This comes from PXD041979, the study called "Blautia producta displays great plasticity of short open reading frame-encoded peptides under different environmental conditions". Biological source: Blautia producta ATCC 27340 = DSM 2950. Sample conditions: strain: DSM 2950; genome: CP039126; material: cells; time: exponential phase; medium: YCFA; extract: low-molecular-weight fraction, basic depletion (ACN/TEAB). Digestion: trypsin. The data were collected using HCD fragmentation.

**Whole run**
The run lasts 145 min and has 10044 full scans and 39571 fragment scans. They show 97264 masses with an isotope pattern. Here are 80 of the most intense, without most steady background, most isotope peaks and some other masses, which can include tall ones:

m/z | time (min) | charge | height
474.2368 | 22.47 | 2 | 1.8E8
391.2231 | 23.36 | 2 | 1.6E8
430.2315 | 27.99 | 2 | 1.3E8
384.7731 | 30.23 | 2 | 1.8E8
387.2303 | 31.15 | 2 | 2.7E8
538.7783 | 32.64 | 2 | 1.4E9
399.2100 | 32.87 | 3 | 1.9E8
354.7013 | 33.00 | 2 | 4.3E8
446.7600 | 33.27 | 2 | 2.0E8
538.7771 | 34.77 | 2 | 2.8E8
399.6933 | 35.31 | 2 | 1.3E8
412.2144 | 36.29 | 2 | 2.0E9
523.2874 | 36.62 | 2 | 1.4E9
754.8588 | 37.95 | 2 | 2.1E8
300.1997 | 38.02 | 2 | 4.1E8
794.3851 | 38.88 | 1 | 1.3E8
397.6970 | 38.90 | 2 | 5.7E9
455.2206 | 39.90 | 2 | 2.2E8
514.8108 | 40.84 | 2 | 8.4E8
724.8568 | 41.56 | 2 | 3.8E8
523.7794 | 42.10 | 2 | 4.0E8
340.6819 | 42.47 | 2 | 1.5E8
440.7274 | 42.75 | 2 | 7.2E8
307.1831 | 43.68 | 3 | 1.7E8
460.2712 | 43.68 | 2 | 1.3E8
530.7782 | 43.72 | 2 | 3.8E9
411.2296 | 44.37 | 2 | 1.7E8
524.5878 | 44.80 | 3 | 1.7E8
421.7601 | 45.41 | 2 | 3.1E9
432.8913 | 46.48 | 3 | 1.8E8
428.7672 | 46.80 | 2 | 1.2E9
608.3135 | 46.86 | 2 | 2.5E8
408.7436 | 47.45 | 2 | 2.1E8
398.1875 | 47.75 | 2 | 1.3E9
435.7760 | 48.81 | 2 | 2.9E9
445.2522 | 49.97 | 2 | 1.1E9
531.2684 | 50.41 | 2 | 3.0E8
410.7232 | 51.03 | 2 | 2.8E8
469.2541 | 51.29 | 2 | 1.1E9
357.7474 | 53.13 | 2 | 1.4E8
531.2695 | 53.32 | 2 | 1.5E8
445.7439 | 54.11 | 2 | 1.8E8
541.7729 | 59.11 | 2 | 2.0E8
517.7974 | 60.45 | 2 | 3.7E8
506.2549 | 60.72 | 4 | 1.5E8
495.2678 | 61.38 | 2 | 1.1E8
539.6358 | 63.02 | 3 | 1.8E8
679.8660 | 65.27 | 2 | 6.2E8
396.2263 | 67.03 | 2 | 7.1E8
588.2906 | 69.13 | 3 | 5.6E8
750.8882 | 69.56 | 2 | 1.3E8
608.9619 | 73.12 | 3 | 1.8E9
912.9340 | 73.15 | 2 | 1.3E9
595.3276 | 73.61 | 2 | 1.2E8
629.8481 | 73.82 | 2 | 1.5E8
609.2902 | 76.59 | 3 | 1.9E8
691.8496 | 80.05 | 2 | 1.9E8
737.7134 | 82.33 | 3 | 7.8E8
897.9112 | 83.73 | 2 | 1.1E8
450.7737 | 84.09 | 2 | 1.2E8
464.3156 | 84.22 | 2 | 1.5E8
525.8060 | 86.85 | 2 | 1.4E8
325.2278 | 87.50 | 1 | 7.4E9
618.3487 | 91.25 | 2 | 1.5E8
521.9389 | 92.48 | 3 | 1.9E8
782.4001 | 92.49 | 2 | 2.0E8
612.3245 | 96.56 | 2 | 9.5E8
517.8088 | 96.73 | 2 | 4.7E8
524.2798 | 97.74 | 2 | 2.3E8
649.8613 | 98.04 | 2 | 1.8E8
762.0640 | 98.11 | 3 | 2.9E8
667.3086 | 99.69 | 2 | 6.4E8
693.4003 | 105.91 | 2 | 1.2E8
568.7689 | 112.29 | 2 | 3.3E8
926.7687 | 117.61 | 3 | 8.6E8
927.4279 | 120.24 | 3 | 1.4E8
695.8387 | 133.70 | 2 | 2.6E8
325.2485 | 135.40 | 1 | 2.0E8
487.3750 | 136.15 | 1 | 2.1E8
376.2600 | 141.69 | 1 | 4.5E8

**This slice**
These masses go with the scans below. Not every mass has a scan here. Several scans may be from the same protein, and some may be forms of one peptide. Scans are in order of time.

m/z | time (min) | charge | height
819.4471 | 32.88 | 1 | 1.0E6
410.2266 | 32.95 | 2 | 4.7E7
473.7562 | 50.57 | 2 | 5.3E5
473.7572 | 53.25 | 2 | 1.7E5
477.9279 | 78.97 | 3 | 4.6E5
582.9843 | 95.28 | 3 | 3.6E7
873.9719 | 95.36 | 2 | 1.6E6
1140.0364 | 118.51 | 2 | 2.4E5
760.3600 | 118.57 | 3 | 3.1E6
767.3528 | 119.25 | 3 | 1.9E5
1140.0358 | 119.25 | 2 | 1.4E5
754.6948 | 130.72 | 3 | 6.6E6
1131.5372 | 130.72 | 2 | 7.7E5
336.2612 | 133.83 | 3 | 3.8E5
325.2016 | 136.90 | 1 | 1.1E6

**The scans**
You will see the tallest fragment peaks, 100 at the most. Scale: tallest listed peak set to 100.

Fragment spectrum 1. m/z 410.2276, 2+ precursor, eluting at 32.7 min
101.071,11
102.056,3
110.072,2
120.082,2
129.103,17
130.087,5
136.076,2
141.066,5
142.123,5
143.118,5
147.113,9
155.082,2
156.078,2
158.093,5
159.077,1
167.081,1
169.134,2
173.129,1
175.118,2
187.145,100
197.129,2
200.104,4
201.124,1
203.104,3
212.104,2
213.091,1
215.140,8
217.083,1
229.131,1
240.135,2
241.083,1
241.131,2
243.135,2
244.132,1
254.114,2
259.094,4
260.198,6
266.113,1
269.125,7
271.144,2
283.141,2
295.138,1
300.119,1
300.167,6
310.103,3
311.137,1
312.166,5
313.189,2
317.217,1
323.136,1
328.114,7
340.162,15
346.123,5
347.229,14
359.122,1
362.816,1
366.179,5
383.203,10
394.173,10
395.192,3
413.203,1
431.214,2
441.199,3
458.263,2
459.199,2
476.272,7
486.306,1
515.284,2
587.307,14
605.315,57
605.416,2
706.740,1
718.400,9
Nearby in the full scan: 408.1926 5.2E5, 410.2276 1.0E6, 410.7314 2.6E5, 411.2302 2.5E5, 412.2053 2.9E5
Match: TIEESLK 99%
Peaks accounted for: 102.06 imm. E | 129.10 y1-H2O | 130.09 y1-NH3 | 147.11 y1 | 173.13 int SL-CO | 187.15 a2 | 197.13 b2-H2O | 201.12 int SL | 215.14 b2 | 217.08 int ES | 241.08 int EE-H2O | 243.14 int IE | 259.09 int EE | 260.20 y2 | 328.11 int EES-H2O | 346.12 int EES | 347.23 y3 | 458.26 y4-H2O | 476.27 y4 | 587.31 y5-H2O | 605.32 y5 | 718.40 y6

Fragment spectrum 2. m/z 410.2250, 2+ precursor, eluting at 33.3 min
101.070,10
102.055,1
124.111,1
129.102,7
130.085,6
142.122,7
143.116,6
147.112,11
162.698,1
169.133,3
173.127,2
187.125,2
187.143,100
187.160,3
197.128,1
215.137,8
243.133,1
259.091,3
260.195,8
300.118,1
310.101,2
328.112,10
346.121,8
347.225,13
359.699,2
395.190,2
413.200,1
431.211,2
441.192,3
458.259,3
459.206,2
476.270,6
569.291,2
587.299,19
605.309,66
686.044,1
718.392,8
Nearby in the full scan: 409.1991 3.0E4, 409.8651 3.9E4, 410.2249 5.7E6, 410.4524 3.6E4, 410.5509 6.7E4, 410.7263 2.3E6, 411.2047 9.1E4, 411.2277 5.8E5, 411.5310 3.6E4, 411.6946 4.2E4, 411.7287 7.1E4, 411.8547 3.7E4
Same precursor as scan 1. The peaks in common include that scan's b2, y1, y2, y3, y4, y5 and y6.
Match: TIEESLK 99%
Peaks accounted for: 102.06 imm. E | 129.10 y1-H2O | 130.09 y1-NH3 | 147.11 y1 | 187.14 a2 | 197.13 b2-H2O | 215.14 b2 | 243.13 int IE | 259.09 int EE | 260.20 y2 | 328.11 int EES-H2O | 346.12 int EES | 347.23 y3 | 359.70 y6²⁺ | 458.26 y4-H2O | 459.21 int IEES | 476.27 y4 | 587.30 y5-H2O | 605.31 y5 | 718.39 y6

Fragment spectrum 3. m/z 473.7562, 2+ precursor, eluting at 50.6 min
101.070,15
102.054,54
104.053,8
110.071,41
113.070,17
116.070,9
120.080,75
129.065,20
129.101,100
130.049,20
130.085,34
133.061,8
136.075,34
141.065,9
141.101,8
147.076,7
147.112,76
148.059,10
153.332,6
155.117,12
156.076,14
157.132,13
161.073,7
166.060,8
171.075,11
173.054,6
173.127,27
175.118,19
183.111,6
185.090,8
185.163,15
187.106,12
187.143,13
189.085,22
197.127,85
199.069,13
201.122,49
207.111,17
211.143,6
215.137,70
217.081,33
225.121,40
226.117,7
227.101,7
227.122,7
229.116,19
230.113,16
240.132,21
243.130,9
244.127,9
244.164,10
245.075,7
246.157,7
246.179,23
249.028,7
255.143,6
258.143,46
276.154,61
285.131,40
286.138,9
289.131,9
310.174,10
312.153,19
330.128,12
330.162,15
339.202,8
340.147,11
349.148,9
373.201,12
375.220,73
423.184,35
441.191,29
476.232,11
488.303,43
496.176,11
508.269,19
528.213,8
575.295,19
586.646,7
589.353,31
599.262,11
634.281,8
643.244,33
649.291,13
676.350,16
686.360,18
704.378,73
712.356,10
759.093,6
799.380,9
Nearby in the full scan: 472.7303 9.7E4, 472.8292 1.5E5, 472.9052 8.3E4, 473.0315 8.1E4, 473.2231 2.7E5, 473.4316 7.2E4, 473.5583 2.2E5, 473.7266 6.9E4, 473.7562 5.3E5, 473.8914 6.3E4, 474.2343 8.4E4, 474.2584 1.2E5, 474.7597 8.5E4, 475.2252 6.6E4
Match: ELDTIVEK 99%
Peaks accounted for: 102.05 a1 | 129.10 y1-H2O | 130.09 y1-NH3 | 147.11 y1 | 215.14 a2 | 225.12 b2-H2O | 243.13 b2 | 258.14 y2-H2O | 276.15 y2 | 330.16 a3 | 340.15 b3-H2O | 375.22 y3 | 441.19 b4-H2O | 488.30 y4 | 589.35 y5 | 686.36 y6-H2O | 704.38 y6

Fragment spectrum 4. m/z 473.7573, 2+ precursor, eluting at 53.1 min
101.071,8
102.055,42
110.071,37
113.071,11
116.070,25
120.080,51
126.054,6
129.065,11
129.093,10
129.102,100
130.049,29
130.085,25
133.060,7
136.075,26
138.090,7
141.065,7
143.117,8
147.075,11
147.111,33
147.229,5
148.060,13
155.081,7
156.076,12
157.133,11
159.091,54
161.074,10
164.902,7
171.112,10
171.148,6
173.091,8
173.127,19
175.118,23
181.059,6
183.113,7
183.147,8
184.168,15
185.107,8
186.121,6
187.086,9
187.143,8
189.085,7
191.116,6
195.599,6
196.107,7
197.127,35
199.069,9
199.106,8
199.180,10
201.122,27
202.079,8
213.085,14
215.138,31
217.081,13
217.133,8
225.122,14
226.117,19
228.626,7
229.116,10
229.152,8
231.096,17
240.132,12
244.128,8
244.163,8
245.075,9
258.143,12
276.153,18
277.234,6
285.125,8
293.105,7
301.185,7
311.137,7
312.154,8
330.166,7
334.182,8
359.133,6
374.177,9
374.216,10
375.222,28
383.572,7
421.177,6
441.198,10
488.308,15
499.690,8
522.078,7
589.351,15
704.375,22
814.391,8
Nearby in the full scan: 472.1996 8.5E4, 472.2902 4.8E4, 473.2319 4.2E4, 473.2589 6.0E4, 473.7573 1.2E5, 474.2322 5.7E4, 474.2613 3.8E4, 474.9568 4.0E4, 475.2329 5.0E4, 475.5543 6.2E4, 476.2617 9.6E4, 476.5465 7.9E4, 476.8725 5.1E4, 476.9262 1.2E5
Same precursor as scan 3, but 3 min later. Shared peaks include that scan's y1, y2, y3, y4, y5 and y6.
Match: ELDTIVEK 99%
Peaks accounted for: 102.06 a1 | 129.10 y1-H2O | 130.09 y1-NH3 | 147.11 y1 | 215.14 a2 | 225.12 b2-H2O | 258.14 y2-H2O | 276.15 y2 | 330.17 a3 | 375.22 y3 | 441.20 b4-H2O | 488.31 y4 | 589.35 y5 | 704.38 y6

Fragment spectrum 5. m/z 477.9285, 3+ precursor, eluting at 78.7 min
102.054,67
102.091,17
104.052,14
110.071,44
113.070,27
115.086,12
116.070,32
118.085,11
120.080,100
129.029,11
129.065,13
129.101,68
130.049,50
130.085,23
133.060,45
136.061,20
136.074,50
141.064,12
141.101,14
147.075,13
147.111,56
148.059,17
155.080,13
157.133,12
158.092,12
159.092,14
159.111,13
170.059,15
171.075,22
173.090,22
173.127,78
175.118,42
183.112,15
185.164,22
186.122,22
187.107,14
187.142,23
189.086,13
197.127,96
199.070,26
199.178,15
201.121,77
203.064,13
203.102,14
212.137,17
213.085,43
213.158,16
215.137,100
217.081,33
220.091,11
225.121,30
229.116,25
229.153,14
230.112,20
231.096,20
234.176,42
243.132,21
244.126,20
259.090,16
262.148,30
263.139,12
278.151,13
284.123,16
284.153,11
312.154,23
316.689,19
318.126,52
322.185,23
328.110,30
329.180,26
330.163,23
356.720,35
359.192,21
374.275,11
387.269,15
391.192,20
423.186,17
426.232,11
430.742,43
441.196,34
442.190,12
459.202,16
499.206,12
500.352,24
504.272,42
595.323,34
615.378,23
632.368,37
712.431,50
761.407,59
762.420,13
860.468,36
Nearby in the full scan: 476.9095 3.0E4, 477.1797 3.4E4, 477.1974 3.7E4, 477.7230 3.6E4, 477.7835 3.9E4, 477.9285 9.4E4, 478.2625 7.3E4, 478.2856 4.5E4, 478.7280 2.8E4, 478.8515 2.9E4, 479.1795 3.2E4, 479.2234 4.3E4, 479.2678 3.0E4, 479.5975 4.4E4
Compared with scan 4, this peptide measures about 485.26 Da heavier. Shifted by that mass: scan 4's y1 to 632.37 (y5 here), y2 to 761.41 (y6 here), y3 to 860.47 (y7 here).
Match: ELDTIVEKLESR 99%
Peaks accounted for: 102.05 a1 | 158.09 y1-NH3 | 175.12 y1 | 215.14 a2 | 225.12 b2-H2O | 243.13 b2 | 244.13 y4-NH3²⁺ | 262.15 y2 | 316.69 y5²⁺ | 330.16 a3 | 391.19 y3 | 430.74 y7²⁺ | 441.20 b4-H2O | 459.20 b4 | 504.27 y4 | 595.32 y10²⁺ | 632.37 y5 | 761.41 y6 | 860.47 y7

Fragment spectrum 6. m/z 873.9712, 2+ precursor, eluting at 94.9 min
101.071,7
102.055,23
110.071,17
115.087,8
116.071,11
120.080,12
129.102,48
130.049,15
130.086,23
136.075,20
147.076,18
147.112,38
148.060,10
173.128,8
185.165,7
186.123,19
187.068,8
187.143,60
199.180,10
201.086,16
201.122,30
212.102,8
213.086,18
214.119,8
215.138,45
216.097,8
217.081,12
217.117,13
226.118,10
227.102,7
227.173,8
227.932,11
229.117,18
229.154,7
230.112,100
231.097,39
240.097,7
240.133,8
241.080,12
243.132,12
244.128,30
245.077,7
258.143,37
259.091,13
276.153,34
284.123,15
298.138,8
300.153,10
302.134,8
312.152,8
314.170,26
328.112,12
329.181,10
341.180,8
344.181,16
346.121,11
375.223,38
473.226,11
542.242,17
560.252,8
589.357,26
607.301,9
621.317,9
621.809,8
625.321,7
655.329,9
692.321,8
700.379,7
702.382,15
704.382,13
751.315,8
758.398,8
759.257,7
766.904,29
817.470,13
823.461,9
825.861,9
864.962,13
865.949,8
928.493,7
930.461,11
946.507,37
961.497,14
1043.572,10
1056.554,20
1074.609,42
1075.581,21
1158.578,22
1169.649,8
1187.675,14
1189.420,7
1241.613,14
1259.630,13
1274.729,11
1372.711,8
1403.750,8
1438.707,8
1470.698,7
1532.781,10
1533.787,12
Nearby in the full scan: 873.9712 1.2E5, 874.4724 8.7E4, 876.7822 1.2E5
Compared with scan 4, this peptide measures about 800.43 Da heavier. Shared peaks include that scan's y1, y2, y3, y5 and y6.
Match: TIEESLKELDTIVEK 99%
Peaks accounted for: 102.06 imm. E | 129.10 y1-H2O | 130.09 y1-NH3 | 147.11 y1 | 173.13 int SL-CO | 187.14 a2 | 201.12 int SL | 215.14 b2 | 217.08 int ES | 229.12 int LD | 231.10 int EE-CO | 241.08 int EE-H2O | 243.13 int IE | 258.14 y2-H2O | 259.09 int EE | 276.15 y2 | 328.11 int EES-H2O | 344.18 b3 | 346.12 int EES | 375.22 y3 | 473.23 b4 | 542.24 b5-H2O | 560.25 b5 | 589.36 y5 | 621.32 b11-H2O²⁺ | 621.81 b11-NH3²⁺ | 655.33 b6-H2O | 702.38 y12²⁺ | 704.38 y6 | 758.40 y13-NH3²⁺ | 766.90 y13²⁺ | 817.47 y7 | 823.46 y14²⁺ | 864.96 p-H2O²⁺ | 928.49 y8-H2O | 930.46 b8 | 946.51 y8 | 1043.57 b9 | 1074.61 y9 | 1158.58 b10 | 1187.68 y10 | 1241.61 b11-H2O | 1259.63 b11 | 1274.73 y11 | 1372.71 b12 | 1403.75 y12 | 1532.78 y13 | 1533.79 y13 isotope

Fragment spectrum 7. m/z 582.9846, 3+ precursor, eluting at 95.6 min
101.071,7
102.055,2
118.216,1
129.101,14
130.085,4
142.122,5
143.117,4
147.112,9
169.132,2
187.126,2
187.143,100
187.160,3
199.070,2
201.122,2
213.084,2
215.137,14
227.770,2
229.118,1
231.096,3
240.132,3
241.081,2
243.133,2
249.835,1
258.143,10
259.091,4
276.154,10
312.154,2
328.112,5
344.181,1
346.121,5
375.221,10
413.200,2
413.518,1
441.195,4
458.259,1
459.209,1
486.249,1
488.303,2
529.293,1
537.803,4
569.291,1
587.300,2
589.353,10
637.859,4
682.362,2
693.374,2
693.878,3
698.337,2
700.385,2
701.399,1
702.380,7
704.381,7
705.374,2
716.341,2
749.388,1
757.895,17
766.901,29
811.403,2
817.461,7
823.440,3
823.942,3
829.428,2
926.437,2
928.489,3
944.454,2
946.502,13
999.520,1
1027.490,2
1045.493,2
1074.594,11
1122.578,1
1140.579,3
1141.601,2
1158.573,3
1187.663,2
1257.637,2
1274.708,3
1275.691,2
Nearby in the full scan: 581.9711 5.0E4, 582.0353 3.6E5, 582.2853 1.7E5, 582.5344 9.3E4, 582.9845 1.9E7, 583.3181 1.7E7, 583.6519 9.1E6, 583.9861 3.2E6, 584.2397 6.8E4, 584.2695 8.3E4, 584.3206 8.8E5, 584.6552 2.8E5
The same neutral mass as scan 6, at another charge. Recurring here: scan 6's y5, y6, y7, y8, y9, y11, y12²⁺ and y13²⁺.
Match: TIEESLKELDTIVEK 99%
Peaks accounted for: 102.06 imm. E | 129.10 y1-H2O | 130.09 y1-NH3 | 147.11 y1 | 187.14 a2 | 201.12 int SL | 215.14 b2 | 229.12 int LD | 231.10 int EE-CO | 241.08 int EE-H2O | 243.13 int IE | 258.14 y2-H2O | 259.09 int EE | 276.15 y2 | 328.11 int EES-H2O | 344.18 b3 | 346.12 int EES | 375.22 y3 | 458.26 int ESLK | 459.21 int IEES | 486.25 int KELD | 488.30 y4 | 529.29 y9-NH3²⁺ | 537.80 y9²⁺ | 589.35 y5 | 637.86 y11²⁺ | 693.37 y12-H2O²⁺ | 693.88 y12-H2O²⁺ isotope | 702.38 y12²⁺ | 704.38 y6 | 757.90 y13-H2O²⁺ | 766.90 y13²⁺ | 817.46 y7 | 823.44 y14²⁺ | 823.94 y14²⁺ isotope | 928.49 y8-H2O | 946.50 y8 | 1074.59 y9 | 1140.58 b10-H2O | 1158.57 b10 | 1274.71 y11

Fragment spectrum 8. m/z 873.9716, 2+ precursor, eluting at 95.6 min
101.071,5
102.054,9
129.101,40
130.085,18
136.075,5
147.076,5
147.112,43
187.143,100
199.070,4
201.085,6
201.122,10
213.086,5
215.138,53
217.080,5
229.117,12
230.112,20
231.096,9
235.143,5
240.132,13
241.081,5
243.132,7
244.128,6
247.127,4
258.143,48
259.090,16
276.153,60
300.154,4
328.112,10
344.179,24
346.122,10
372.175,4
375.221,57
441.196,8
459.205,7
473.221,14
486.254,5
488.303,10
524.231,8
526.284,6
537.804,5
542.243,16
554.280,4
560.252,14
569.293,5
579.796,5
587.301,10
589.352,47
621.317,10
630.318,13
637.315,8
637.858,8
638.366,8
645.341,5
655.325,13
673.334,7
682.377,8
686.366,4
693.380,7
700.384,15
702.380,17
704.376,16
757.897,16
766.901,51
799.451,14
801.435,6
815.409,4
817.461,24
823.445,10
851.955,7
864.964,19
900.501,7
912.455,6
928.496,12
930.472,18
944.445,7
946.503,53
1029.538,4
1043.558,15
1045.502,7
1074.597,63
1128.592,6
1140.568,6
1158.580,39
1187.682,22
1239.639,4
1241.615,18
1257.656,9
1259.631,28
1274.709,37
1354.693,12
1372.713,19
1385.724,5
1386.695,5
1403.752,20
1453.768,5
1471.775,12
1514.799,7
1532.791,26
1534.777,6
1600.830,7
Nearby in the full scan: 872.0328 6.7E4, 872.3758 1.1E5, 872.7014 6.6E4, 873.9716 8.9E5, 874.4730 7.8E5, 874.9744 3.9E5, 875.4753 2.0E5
Same precursor as scan 6. Shared peaks include that scan's y9, y10, y11, y12, y12²⁺, y13, y13²⁺ and y14²⁺.
Match: TIEESLKELDTIVEK 99%
Peaks accounted for: 102.05 imm. E | 129.10 y1-H2O | 130.09 y1-NH3 | 147.11 y1 | 187.14 a2 | 199.07 int ES-H2O | 201.12 int SL | 215.14 b2 | 217.08 int ES | 229.12 int LD | 231.10 int EE-CO | 241.08 int EE-H2O | 243.13 int IE | 258.14 y2-H2O | 259.09 int EE | 276.15 y2 | 328.11 int EES-H2O | 344.18 b3 | 346.12 int EES | 372.18 int IEE | 375.22 y3 | 459.21 int IEES | 473.22 b4 | 486.25 int KELD | 488.30 y4 | 537.80 y9²⁺ | 542.24 b5-H2O | 560.25 b5 | 579.80 b10²⁺ | 589.35 y5 | 621.32 b11-H2O²⁺ | 630.32 b11²⁺ | 637.86 y11²⁺ | 645.34 a6 | 655.33 b6-H2O | 673.33 b6 | 686.37 y6-H2O | 693.38 y12-H2O²⁺ | 702.38 y12²⁺ | 704.38 y6 | 757.90 y13-H2O²⁺ | 766.90 y13²⁺ | 799.45 y7-H2O | 801.44 b7 | 817.46 y7 | 823.45 y14²⁺ | 864.96 p-H2O²⁺ | 912.46 b8-H2O | 928.50 y8-H2O | 930.47 b8 | 946.50 y8 | 1043.56 b9 | 1074.60 y9 | 1140.57 b10-H2O | 1158.58 b10 | 1187.68 y10 | 1241.62 b11-H2O | 1259.63 b11 | 1274.71 y11 | 1354.69 b12-H2O | 1372.71 b12 | 1403.75 y12 | 1453.77 b13-H2O | 1471.78 b13 | 1532.79 y13 | 1600.83 b14

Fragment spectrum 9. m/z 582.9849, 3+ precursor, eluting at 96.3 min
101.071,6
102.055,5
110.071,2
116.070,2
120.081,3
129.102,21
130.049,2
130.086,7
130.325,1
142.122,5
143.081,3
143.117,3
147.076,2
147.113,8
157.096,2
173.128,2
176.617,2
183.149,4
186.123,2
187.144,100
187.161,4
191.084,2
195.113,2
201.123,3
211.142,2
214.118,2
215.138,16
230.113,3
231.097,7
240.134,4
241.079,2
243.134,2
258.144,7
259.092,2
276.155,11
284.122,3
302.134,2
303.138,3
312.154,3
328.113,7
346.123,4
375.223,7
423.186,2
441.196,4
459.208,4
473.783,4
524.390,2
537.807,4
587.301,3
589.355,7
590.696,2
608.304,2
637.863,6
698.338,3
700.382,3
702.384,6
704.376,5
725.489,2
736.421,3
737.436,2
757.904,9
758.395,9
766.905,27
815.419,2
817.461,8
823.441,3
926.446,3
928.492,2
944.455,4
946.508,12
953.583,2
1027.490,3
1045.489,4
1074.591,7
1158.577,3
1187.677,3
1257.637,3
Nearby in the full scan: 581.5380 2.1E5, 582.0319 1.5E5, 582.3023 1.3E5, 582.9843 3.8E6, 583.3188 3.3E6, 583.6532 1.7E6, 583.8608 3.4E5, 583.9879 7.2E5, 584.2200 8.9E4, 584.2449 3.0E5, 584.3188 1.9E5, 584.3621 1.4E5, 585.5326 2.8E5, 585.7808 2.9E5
Same precursor as scan 7. Shared peaks include scan 7's y7, y8, y9, y9²⁺, y11²⁺, y12²⁺, y13²⁺ and y14²⁺.
Match: TIEESLKELDTIVEK 99%
Peaks accounted for: 102.06 imm. E | 129.10 y1-H2O | 130.09 y1-NH3 | 147.11 y1 | 173.13 int SL-CO | 187.14 a2 | 201.12 int SL | 215.14 b2 | 231.10 int EE-CO | 241.08 int EE-H2O | 243.13 int IE | 258.14 y2-H2O | 259.09 int EE | 276.16 y2 | 328.11 int EES-H2O | 346.12 int EES | 375.22 y3 | 459.21 int IEES | 537.81 y9²⁺ | 589.36 y5 | 637.86 y11²⁺ | 702.38 y12²⁺ | 704.38 y6 | 757.90 y13-H2O²⁺ | 758.40 y13-NH3²⁺ | 766.91 y13²⁺ | 817.46 y7 | 823.44 y14²⁺ | 928.49 y8-H2O | 946.51 y8 | 1074.59 y9 | 1158.58 b10 | 1187.68 y10

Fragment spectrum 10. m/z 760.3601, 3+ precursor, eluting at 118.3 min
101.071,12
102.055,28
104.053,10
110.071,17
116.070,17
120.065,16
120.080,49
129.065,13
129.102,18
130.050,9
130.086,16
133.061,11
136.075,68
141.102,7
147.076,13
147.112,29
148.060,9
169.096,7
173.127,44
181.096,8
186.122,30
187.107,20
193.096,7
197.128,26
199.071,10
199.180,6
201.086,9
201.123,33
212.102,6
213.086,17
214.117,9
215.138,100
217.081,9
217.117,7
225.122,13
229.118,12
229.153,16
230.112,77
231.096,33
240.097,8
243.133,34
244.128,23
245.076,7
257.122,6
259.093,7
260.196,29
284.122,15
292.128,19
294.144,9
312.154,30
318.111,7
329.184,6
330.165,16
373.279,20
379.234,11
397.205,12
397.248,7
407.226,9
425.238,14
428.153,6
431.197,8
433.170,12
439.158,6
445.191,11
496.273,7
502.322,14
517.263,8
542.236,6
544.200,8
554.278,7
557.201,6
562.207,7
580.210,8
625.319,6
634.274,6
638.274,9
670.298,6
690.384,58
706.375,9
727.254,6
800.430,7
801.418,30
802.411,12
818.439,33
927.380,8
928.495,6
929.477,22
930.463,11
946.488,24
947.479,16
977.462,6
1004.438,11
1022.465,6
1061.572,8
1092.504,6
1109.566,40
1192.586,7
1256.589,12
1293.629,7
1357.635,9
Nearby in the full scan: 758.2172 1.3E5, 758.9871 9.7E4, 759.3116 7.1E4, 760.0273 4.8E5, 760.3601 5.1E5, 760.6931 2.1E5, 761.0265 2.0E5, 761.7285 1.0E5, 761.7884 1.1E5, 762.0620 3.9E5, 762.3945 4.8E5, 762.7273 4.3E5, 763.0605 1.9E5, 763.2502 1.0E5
Match: EISLEDSFTM(ox)YQQGMELLK at M+1 99%
Peaks accounted for: 101.07 imm. Q | 102.06 a1 | 104.05 imm. M | 120.08 imm. F | 129.10 y1-H2O | 130.09 y1-NH3 | 136.08 imm. Y | 147.11 y1 | 173.13 int IS-CO | 201.12 int IS | 215.14 a2 | 217.08 int ED-CO | 225.12 b2-H2O | 243.13 b2 | 245.08 int ED | 257.12 int QQ | 260.20 y2 | 292.13 int YQ | 312.15 b3-H2O | 318.11 int GME | 330.17 b3 | 373.28 y3 | 425.24 b4-H2O | 431.20 int GMEL | 445.19 int SLED | 502.32 y4 | 554.28 b5-H2O | 690.38 y6 | 800.43 y7-H2O | 801.42 y7-NH3 | 818.44 y7 | 928.50 y8-H2O | 929.48 y8-NH3 | 946.49 y8 | 1022.47 b9 | 1109.57 y9 | 1256.59 y10 | 1357.64 y11

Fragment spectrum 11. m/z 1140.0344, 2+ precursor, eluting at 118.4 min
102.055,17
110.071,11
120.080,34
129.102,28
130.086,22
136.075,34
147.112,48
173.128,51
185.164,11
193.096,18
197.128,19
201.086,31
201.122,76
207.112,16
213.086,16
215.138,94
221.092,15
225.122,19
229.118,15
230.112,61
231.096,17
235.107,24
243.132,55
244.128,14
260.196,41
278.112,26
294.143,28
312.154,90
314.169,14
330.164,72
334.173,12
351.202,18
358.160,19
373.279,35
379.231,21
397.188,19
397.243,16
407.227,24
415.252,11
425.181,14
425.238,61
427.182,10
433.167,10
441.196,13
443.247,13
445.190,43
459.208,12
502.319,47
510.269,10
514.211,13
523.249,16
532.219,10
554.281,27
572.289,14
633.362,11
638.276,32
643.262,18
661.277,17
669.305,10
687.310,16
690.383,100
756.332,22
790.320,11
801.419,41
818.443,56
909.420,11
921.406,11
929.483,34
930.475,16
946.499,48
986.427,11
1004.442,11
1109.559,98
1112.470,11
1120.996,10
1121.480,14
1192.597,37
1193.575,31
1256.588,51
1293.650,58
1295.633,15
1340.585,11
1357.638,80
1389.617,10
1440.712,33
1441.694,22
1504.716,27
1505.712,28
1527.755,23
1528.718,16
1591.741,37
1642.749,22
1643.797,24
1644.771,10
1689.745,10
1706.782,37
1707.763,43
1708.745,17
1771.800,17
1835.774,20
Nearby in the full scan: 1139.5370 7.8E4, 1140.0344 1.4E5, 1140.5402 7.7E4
Match: EISLEDSFTM(ox)YQQGMELLK at M+1 99%
Peaks accounted for: 102.06 a1 | 120.08 imm. F | 129.10 y1-H2O | 130.09 y1-NH3 | 136.08 imm. Y | 147.11 y1 | 173.13 int IS-CO | 201.12 int IS | 207.11 int SF-CO | 215.14 a2 | 225.12 b2-H2O | 235.11 int SF | 243.13 b2 | 260.20 y2 | 312.15 b3-H2O | 330.16 b3 | 358.16 int LED | 373.28 y3 | 415.25 a4 | 425.24 b4-H2O | 443.25 b4 | 445.19 int SLED | 502.32 y4 | 554.28 b5-H2O | 572.29 b5 | 633.36 y5 | 669.31 b6-H2O | 687.31 b6 | 690.38 y6 | 756.33 b7-H2O | 801.42 y7-NH3 | 818.44 y7 | 921.41 b8 | 946.50 y8 | 1004.44 b9-H2O | 1109.56 y9 | 1192.60 y10-CH4SO | 1256.59 y10 | 1293.65 y11-CH4SO | 1357.64 y11 | 1440.71 y12-CH4SO | 1504.72 y12 | 1505.71 y12 isotope | 1591.74 y13 | 1689.75 y14-NH3 | 1706.78 y14 | 1771.80 y15-CH4SO

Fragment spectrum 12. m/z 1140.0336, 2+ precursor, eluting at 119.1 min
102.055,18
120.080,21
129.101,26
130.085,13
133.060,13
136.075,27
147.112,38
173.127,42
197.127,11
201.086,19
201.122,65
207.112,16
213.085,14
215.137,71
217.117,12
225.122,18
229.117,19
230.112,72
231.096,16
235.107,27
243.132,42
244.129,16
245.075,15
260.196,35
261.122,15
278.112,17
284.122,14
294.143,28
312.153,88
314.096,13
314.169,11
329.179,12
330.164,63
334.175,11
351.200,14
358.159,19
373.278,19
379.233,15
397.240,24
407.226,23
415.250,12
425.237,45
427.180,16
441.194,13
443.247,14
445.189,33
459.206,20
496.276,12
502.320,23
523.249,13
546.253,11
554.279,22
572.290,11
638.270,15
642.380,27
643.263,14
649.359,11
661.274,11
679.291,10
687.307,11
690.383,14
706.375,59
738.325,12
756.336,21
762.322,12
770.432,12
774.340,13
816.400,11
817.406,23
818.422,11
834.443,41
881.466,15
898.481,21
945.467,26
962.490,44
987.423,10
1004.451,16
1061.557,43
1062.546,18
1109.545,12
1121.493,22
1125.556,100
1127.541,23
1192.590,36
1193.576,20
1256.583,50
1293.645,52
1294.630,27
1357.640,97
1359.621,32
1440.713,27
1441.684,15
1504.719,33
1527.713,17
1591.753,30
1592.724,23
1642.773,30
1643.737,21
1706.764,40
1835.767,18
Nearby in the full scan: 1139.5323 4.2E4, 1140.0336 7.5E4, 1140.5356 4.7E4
Match: EISLEDSFTMYQQGM(ox)ELLK at M+1 99%
Peaks accounted for: 102.06 a1 | 120.08 imm. F | 129.10 y1-H2O | 130.09 y1-NH3 | 136.08 imm. Y | 147.11 y1 | 173.13 int IS-CO | 201.12 int IS | 207.11 int SF-CO | 215.14 a2 | 225.12 b2-H2O | 235.11 int SF | 243.13 b2 | 245.08 int ED | 260.20 y2 | 312.15 b3-H2O | 330.16 b3 | 358.16 int LED | 373.28 y3 | 415.25 a4 | 425.24 b4-H2O | 443.25 b4 | 445.19 int SLED | 502.32 y4 | 554.28 b5-H2O | 572.29 b5 | 642.38 y6-CH4SO | 649.36 y5 | 687.31 b6 | 706.38 y6 | 756.34 b7-H2O | 770.43 y7-CH4SO | 774.34 b7 | 817.41 y7-NH3 | 834.44 y7 | 945.47 y8-NH3 | 962.49 y8 | 1004.45 b9-H2O | 1061.56 y9-CH4SO | 1125.56 y9 | 1192.59 y10-CH4SO | 1256.58 y10 | 1293.65 y11-CH4SO | 1357.64 y11 | 1440.71 y12-CH4SO | 1504.72 y12 | 1591.75 y13 | 1642.77 y14-CH4SO | 1706.76 y14

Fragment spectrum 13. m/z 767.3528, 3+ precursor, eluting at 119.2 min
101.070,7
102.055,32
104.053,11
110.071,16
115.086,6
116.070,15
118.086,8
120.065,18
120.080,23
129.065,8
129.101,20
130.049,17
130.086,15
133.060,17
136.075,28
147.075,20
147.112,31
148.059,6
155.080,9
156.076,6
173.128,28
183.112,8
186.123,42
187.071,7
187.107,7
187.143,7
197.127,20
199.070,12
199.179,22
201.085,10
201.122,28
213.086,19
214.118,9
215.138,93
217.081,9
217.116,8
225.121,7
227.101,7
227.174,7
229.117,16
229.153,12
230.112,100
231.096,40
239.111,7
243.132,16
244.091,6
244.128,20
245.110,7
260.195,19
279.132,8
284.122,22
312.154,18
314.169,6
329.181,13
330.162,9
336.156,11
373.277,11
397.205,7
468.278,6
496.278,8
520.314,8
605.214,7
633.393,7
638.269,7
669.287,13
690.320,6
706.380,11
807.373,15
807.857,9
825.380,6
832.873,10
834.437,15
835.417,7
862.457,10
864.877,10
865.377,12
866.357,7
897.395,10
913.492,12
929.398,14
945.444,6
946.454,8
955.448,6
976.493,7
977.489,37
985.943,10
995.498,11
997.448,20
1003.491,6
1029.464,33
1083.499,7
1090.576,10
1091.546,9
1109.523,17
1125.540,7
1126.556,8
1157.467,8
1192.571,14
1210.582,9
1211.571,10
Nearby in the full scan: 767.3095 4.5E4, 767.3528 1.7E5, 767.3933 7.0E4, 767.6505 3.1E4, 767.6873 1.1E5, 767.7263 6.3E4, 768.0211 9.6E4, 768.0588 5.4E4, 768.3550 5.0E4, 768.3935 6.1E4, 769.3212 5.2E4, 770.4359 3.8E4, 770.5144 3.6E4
Match: none found

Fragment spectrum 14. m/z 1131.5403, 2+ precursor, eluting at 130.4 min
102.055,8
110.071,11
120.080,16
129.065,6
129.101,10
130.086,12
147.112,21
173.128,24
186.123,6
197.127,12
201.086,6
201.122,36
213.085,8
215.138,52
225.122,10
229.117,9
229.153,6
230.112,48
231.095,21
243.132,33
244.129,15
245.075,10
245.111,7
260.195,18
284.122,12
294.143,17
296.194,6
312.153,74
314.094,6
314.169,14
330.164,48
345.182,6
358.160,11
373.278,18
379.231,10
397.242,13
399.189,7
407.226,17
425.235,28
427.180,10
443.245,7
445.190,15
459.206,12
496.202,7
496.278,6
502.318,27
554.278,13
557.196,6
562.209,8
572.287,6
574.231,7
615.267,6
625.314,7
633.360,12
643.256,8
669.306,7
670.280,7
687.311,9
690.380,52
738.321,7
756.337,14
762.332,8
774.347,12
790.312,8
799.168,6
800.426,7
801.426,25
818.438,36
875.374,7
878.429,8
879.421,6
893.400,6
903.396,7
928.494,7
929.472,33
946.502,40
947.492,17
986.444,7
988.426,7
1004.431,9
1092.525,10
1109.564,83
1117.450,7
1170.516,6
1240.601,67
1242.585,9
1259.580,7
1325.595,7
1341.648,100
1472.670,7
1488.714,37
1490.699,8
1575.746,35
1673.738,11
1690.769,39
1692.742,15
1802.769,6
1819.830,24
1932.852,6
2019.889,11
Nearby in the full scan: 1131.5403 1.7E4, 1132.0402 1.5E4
Match: EISLEDSFTMYQQGMELLK 99%
Peaks accounted for: 102.06 a1 | 120.08 imm. F | 129.10 y1-H2O | 130.09 y1-NH3 | 147.11 y1 | 173.13 int IS-CO | 201.12 int IS | 215.14 a2 | 225.12 b2-H2O | 243.13 b2 | 245.08 int ED | 260.20 y2 | 312.15 b3-H2O | 330.16 b3 | 358.16 int LED | 373.28 y3 | 425.24 b4-H2O | 443.25 b4 | 445.19 int SLED | 502.32 y4 | 554.28 b5-H2O | 572.29 b5 | 633.36 y5 | 669.31 b6-H2O | 687.31 b6 | 690.38 y6 | 756.34 b7-H2O | 774.35 b7 | 800.43 y7-H2O | 818.44 y7 | 903.40 b8-H2O | 928.49 y8-H2O | 929.47 y8-NH3 | 946.50 y8 | 1092.53 y9-NH3 | 1109.56 y9 | 1240.60 y10 | 1341.65 y11 | 1488.71 y12 | 1575.75 y13 | 1673.74 y14-NH3 | 1690.77 y14 | 1802.77 y15-NH3

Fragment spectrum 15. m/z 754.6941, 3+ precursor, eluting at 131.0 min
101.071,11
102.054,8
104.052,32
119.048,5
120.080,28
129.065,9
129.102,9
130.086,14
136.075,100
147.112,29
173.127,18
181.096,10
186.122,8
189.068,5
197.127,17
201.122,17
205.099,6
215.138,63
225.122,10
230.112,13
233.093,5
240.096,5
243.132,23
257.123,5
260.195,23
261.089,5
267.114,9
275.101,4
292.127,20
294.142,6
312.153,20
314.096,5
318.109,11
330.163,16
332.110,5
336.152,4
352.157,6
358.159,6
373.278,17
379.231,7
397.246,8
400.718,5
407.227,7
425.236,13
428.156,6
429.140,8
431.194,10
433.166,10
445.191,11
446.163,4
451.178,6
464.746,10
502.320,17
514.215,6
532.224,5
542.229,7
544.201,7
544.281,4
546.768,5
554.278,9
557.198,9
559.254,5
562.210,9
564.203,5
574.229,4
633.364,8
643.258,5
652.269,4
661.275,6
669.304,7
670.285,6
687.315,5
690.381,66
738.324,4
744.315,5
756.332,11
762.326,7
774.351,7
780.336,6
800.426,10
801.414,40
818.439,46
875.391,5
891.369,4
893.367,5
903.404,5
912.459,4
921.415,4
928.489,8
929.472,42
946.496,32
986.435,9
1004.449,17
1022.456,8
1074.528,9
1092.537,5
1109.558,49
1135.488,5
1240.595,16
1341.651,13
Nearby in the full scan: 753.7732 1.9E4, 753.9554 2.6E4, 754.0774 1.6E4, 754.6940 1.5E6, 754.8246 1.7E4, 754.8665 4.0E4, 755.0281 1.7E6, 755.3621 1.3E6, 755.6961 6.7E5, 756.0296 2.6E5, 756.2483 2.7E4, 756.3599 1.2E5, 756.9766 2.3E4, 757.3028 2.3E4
Same neutral mass as scan 14, in a different charge state. Shared peaks include that scan's y4, y5, y6, y7, y8, y9, y10 and y11.
Match: EISLEDSFTMYQQGMELLK 99%
Peaks accounted for: 101.07 imm. Q | 102.05 a1 | 104.05 imm. M | 120.08 imm. F | 129.10 y1-H2O | 130.09 y1-NH3 | 136.08 imm. Y | 147.11 y1 | 173.13 int IS-CO | 189.07 int GM | 201.12 int IS | 205.10 int TM-CO | 215.14 a2 | 225.12 b2-H2O | 233.09 int TM | 243.13 b2 | 257.12 int QQ | 260.20 y2 | 261.09 int ME | 292.13 int YQ | 312.15 b3-H2O | 314.10 int EDS-H2O | 318.11 int GME | 330.16 b3 | 332.11 int EDS | 336.15 int SFT | 358.16 int LED | 373.28 y3 | 400.72 y7-H2O²⁺ | 425.24 b4-H2O | 431.19 int GMEL | 445.19 int SLED | 451.18 int DSFT | 464.75 y8-H2O²⁺ | 502.32 y4 | 546.77 y9-NH3²⁺ | 554.28 b5-H2O | 633.36 y5 | 669.30 b6-H2O | 687.32 b6 | 690.38 y6 | 756.33 b7-H2O | 774.35 b7 | 800.43 y7-H2O | 801.41 y7-NH3 | 818.44 y7 | 903.40 b8-H2O | 921.42 b8 | 928.49 y8-H2O | 929.47 y8-NH3 | 946.50 y8 | 1004.45 b9-H2O | 1022.46 b9 | 1092.54 y9-NH3 | 1109.56 y9 | 1135.49 b10-H2O | 1240.60 y10 | 1341.65 y11

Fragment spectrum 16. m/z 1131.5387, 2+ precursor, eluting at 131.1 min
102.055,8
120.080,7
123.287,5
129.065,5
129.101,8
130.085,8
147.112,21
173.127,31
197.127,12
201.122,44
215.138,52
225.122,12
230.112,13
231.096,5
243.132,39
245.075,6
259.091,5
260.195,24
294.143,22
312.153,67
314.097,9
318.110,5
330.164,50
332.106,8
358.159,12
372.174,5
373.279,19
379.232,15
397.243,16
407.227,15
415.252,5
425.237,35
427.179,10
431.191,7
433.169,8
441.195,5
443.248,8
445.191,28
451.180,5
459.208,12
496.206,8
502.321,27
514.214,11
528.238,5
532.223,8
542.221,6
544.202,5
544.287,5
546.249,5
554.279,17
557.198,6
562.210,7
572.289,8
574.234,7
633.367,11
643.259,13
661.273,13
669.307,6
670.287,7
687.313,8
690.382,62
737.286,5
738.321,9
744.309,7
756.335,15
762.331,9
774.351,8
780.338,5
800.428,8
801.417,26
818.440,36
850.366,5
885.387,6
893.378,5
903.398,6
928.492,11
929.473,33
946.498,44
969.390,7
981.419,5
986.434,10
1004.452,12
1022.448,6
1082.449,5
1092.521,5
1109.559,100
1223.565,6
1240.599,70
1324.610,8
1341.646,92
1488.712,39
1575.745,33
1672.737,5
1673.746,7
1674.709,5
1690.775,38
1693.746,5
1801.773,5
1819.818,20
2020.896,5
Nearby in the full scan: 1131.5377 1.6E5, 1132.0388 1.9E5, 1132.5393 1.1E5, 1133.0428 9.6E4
The same neutral mass as scan 15, at another charge and at about the same time. Recurring here: scan 15's y4, y5, y6, y7, y8, y9, y10 and y11.
Match: EISLEDSFTMYQQGMELLK 99%
Peaks accounted for: 102.06 a1 | 120.08 imm. F | 129.10 y1-H2O | 130.09 y1-NH3 | 147.11 y1 | 173.13 int IS-CO | 201.12 int IS | 215.14 a2 | 225.12 b2-H2O | 243.13 b2 | 245.08 int ED | 260.20 y2 | 312.15 b3-H2O | 314.10 int EDS-H2O | 318.11 int GME | 330.16 b3 | 332.11 int EDS | 358.16 int LED | 373.28 y3 | 415.25 a4 | 425.24 b4-H2O | 431.19 int GMEL | 443.25 b4 | 445.19 int SLED | 451.18 int DSFT | 502.32 y4 | 554.28 b5-H2O | 572.29 b5 | 633.37 y5 | 669.31 b6-H2O | 687.31 b6 | 690.38 y6 | 756.34 b7-H2O | 774.35 b7 | 800.43 y7-H2O | 801.42 y7-NH3 | 818.44 y7 | 903.40 b8-H2O | 928.49 y8-H2O | 929.47 y8-NH3 | 946.50 y8 | 1004.45 b9-H2O | 1109.56 y9 | 1223.57 y10-NH3 | 1240.60 y10 | 1324.61 y11-NH3 | 1341.65 y11 | 1488.71 y12 | 1575.75 y13 | 1673.75 y14-NH3 | 1690.78 y14 | 1819.82 y15

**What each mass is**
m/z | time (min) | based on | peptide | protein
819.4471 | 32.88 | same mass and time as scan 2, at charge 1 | TIEESLK | xseB
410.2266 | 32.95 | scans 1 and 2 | TIEESLK | xseB
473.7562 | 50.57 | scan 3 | ELDTIVEK | xseB
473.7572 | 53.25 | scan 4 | ELDTIVEK | xseB
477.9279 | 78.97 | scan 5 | ELDTIVEKLESR | xseB
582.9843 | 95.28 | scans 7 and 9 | TIEESLKELDTIVEK | xseB
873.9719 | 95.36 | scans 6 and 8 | TIEESLKELDTIVEK | xseB
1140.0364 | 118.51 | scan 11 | EISLEDSFTM(ox)YQQGMELLK at M+1 | xseB
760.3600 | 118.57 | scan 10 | EISLEDSFTM(ox)YQQGMELLK at M+1 | xseB
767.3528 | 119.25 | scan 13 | unlabelled | -
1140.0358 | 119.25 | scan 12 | EISLEDSFTMYQQGM(ox)ELLK at M+1 | xseB
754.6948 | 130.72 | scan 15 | EISLEDSFTMYQQGMELLK | xseB
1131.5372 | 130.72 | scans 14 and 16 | EISLEDSFTMYQQGMELLK | xseB
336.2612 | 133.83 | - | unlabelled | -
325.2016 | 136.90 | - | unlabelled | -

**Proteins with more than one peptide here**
- Scans 1, 2, 3, 4, 5, 6, 7, 8, 9, 10, 11, 12, 14, 15 and 16: 5 peptides of Exodeoxyribonuclease 7 small subunit (xseB, A0ABX6JFU4). These scans cover residues 11-48 of its 73 residues.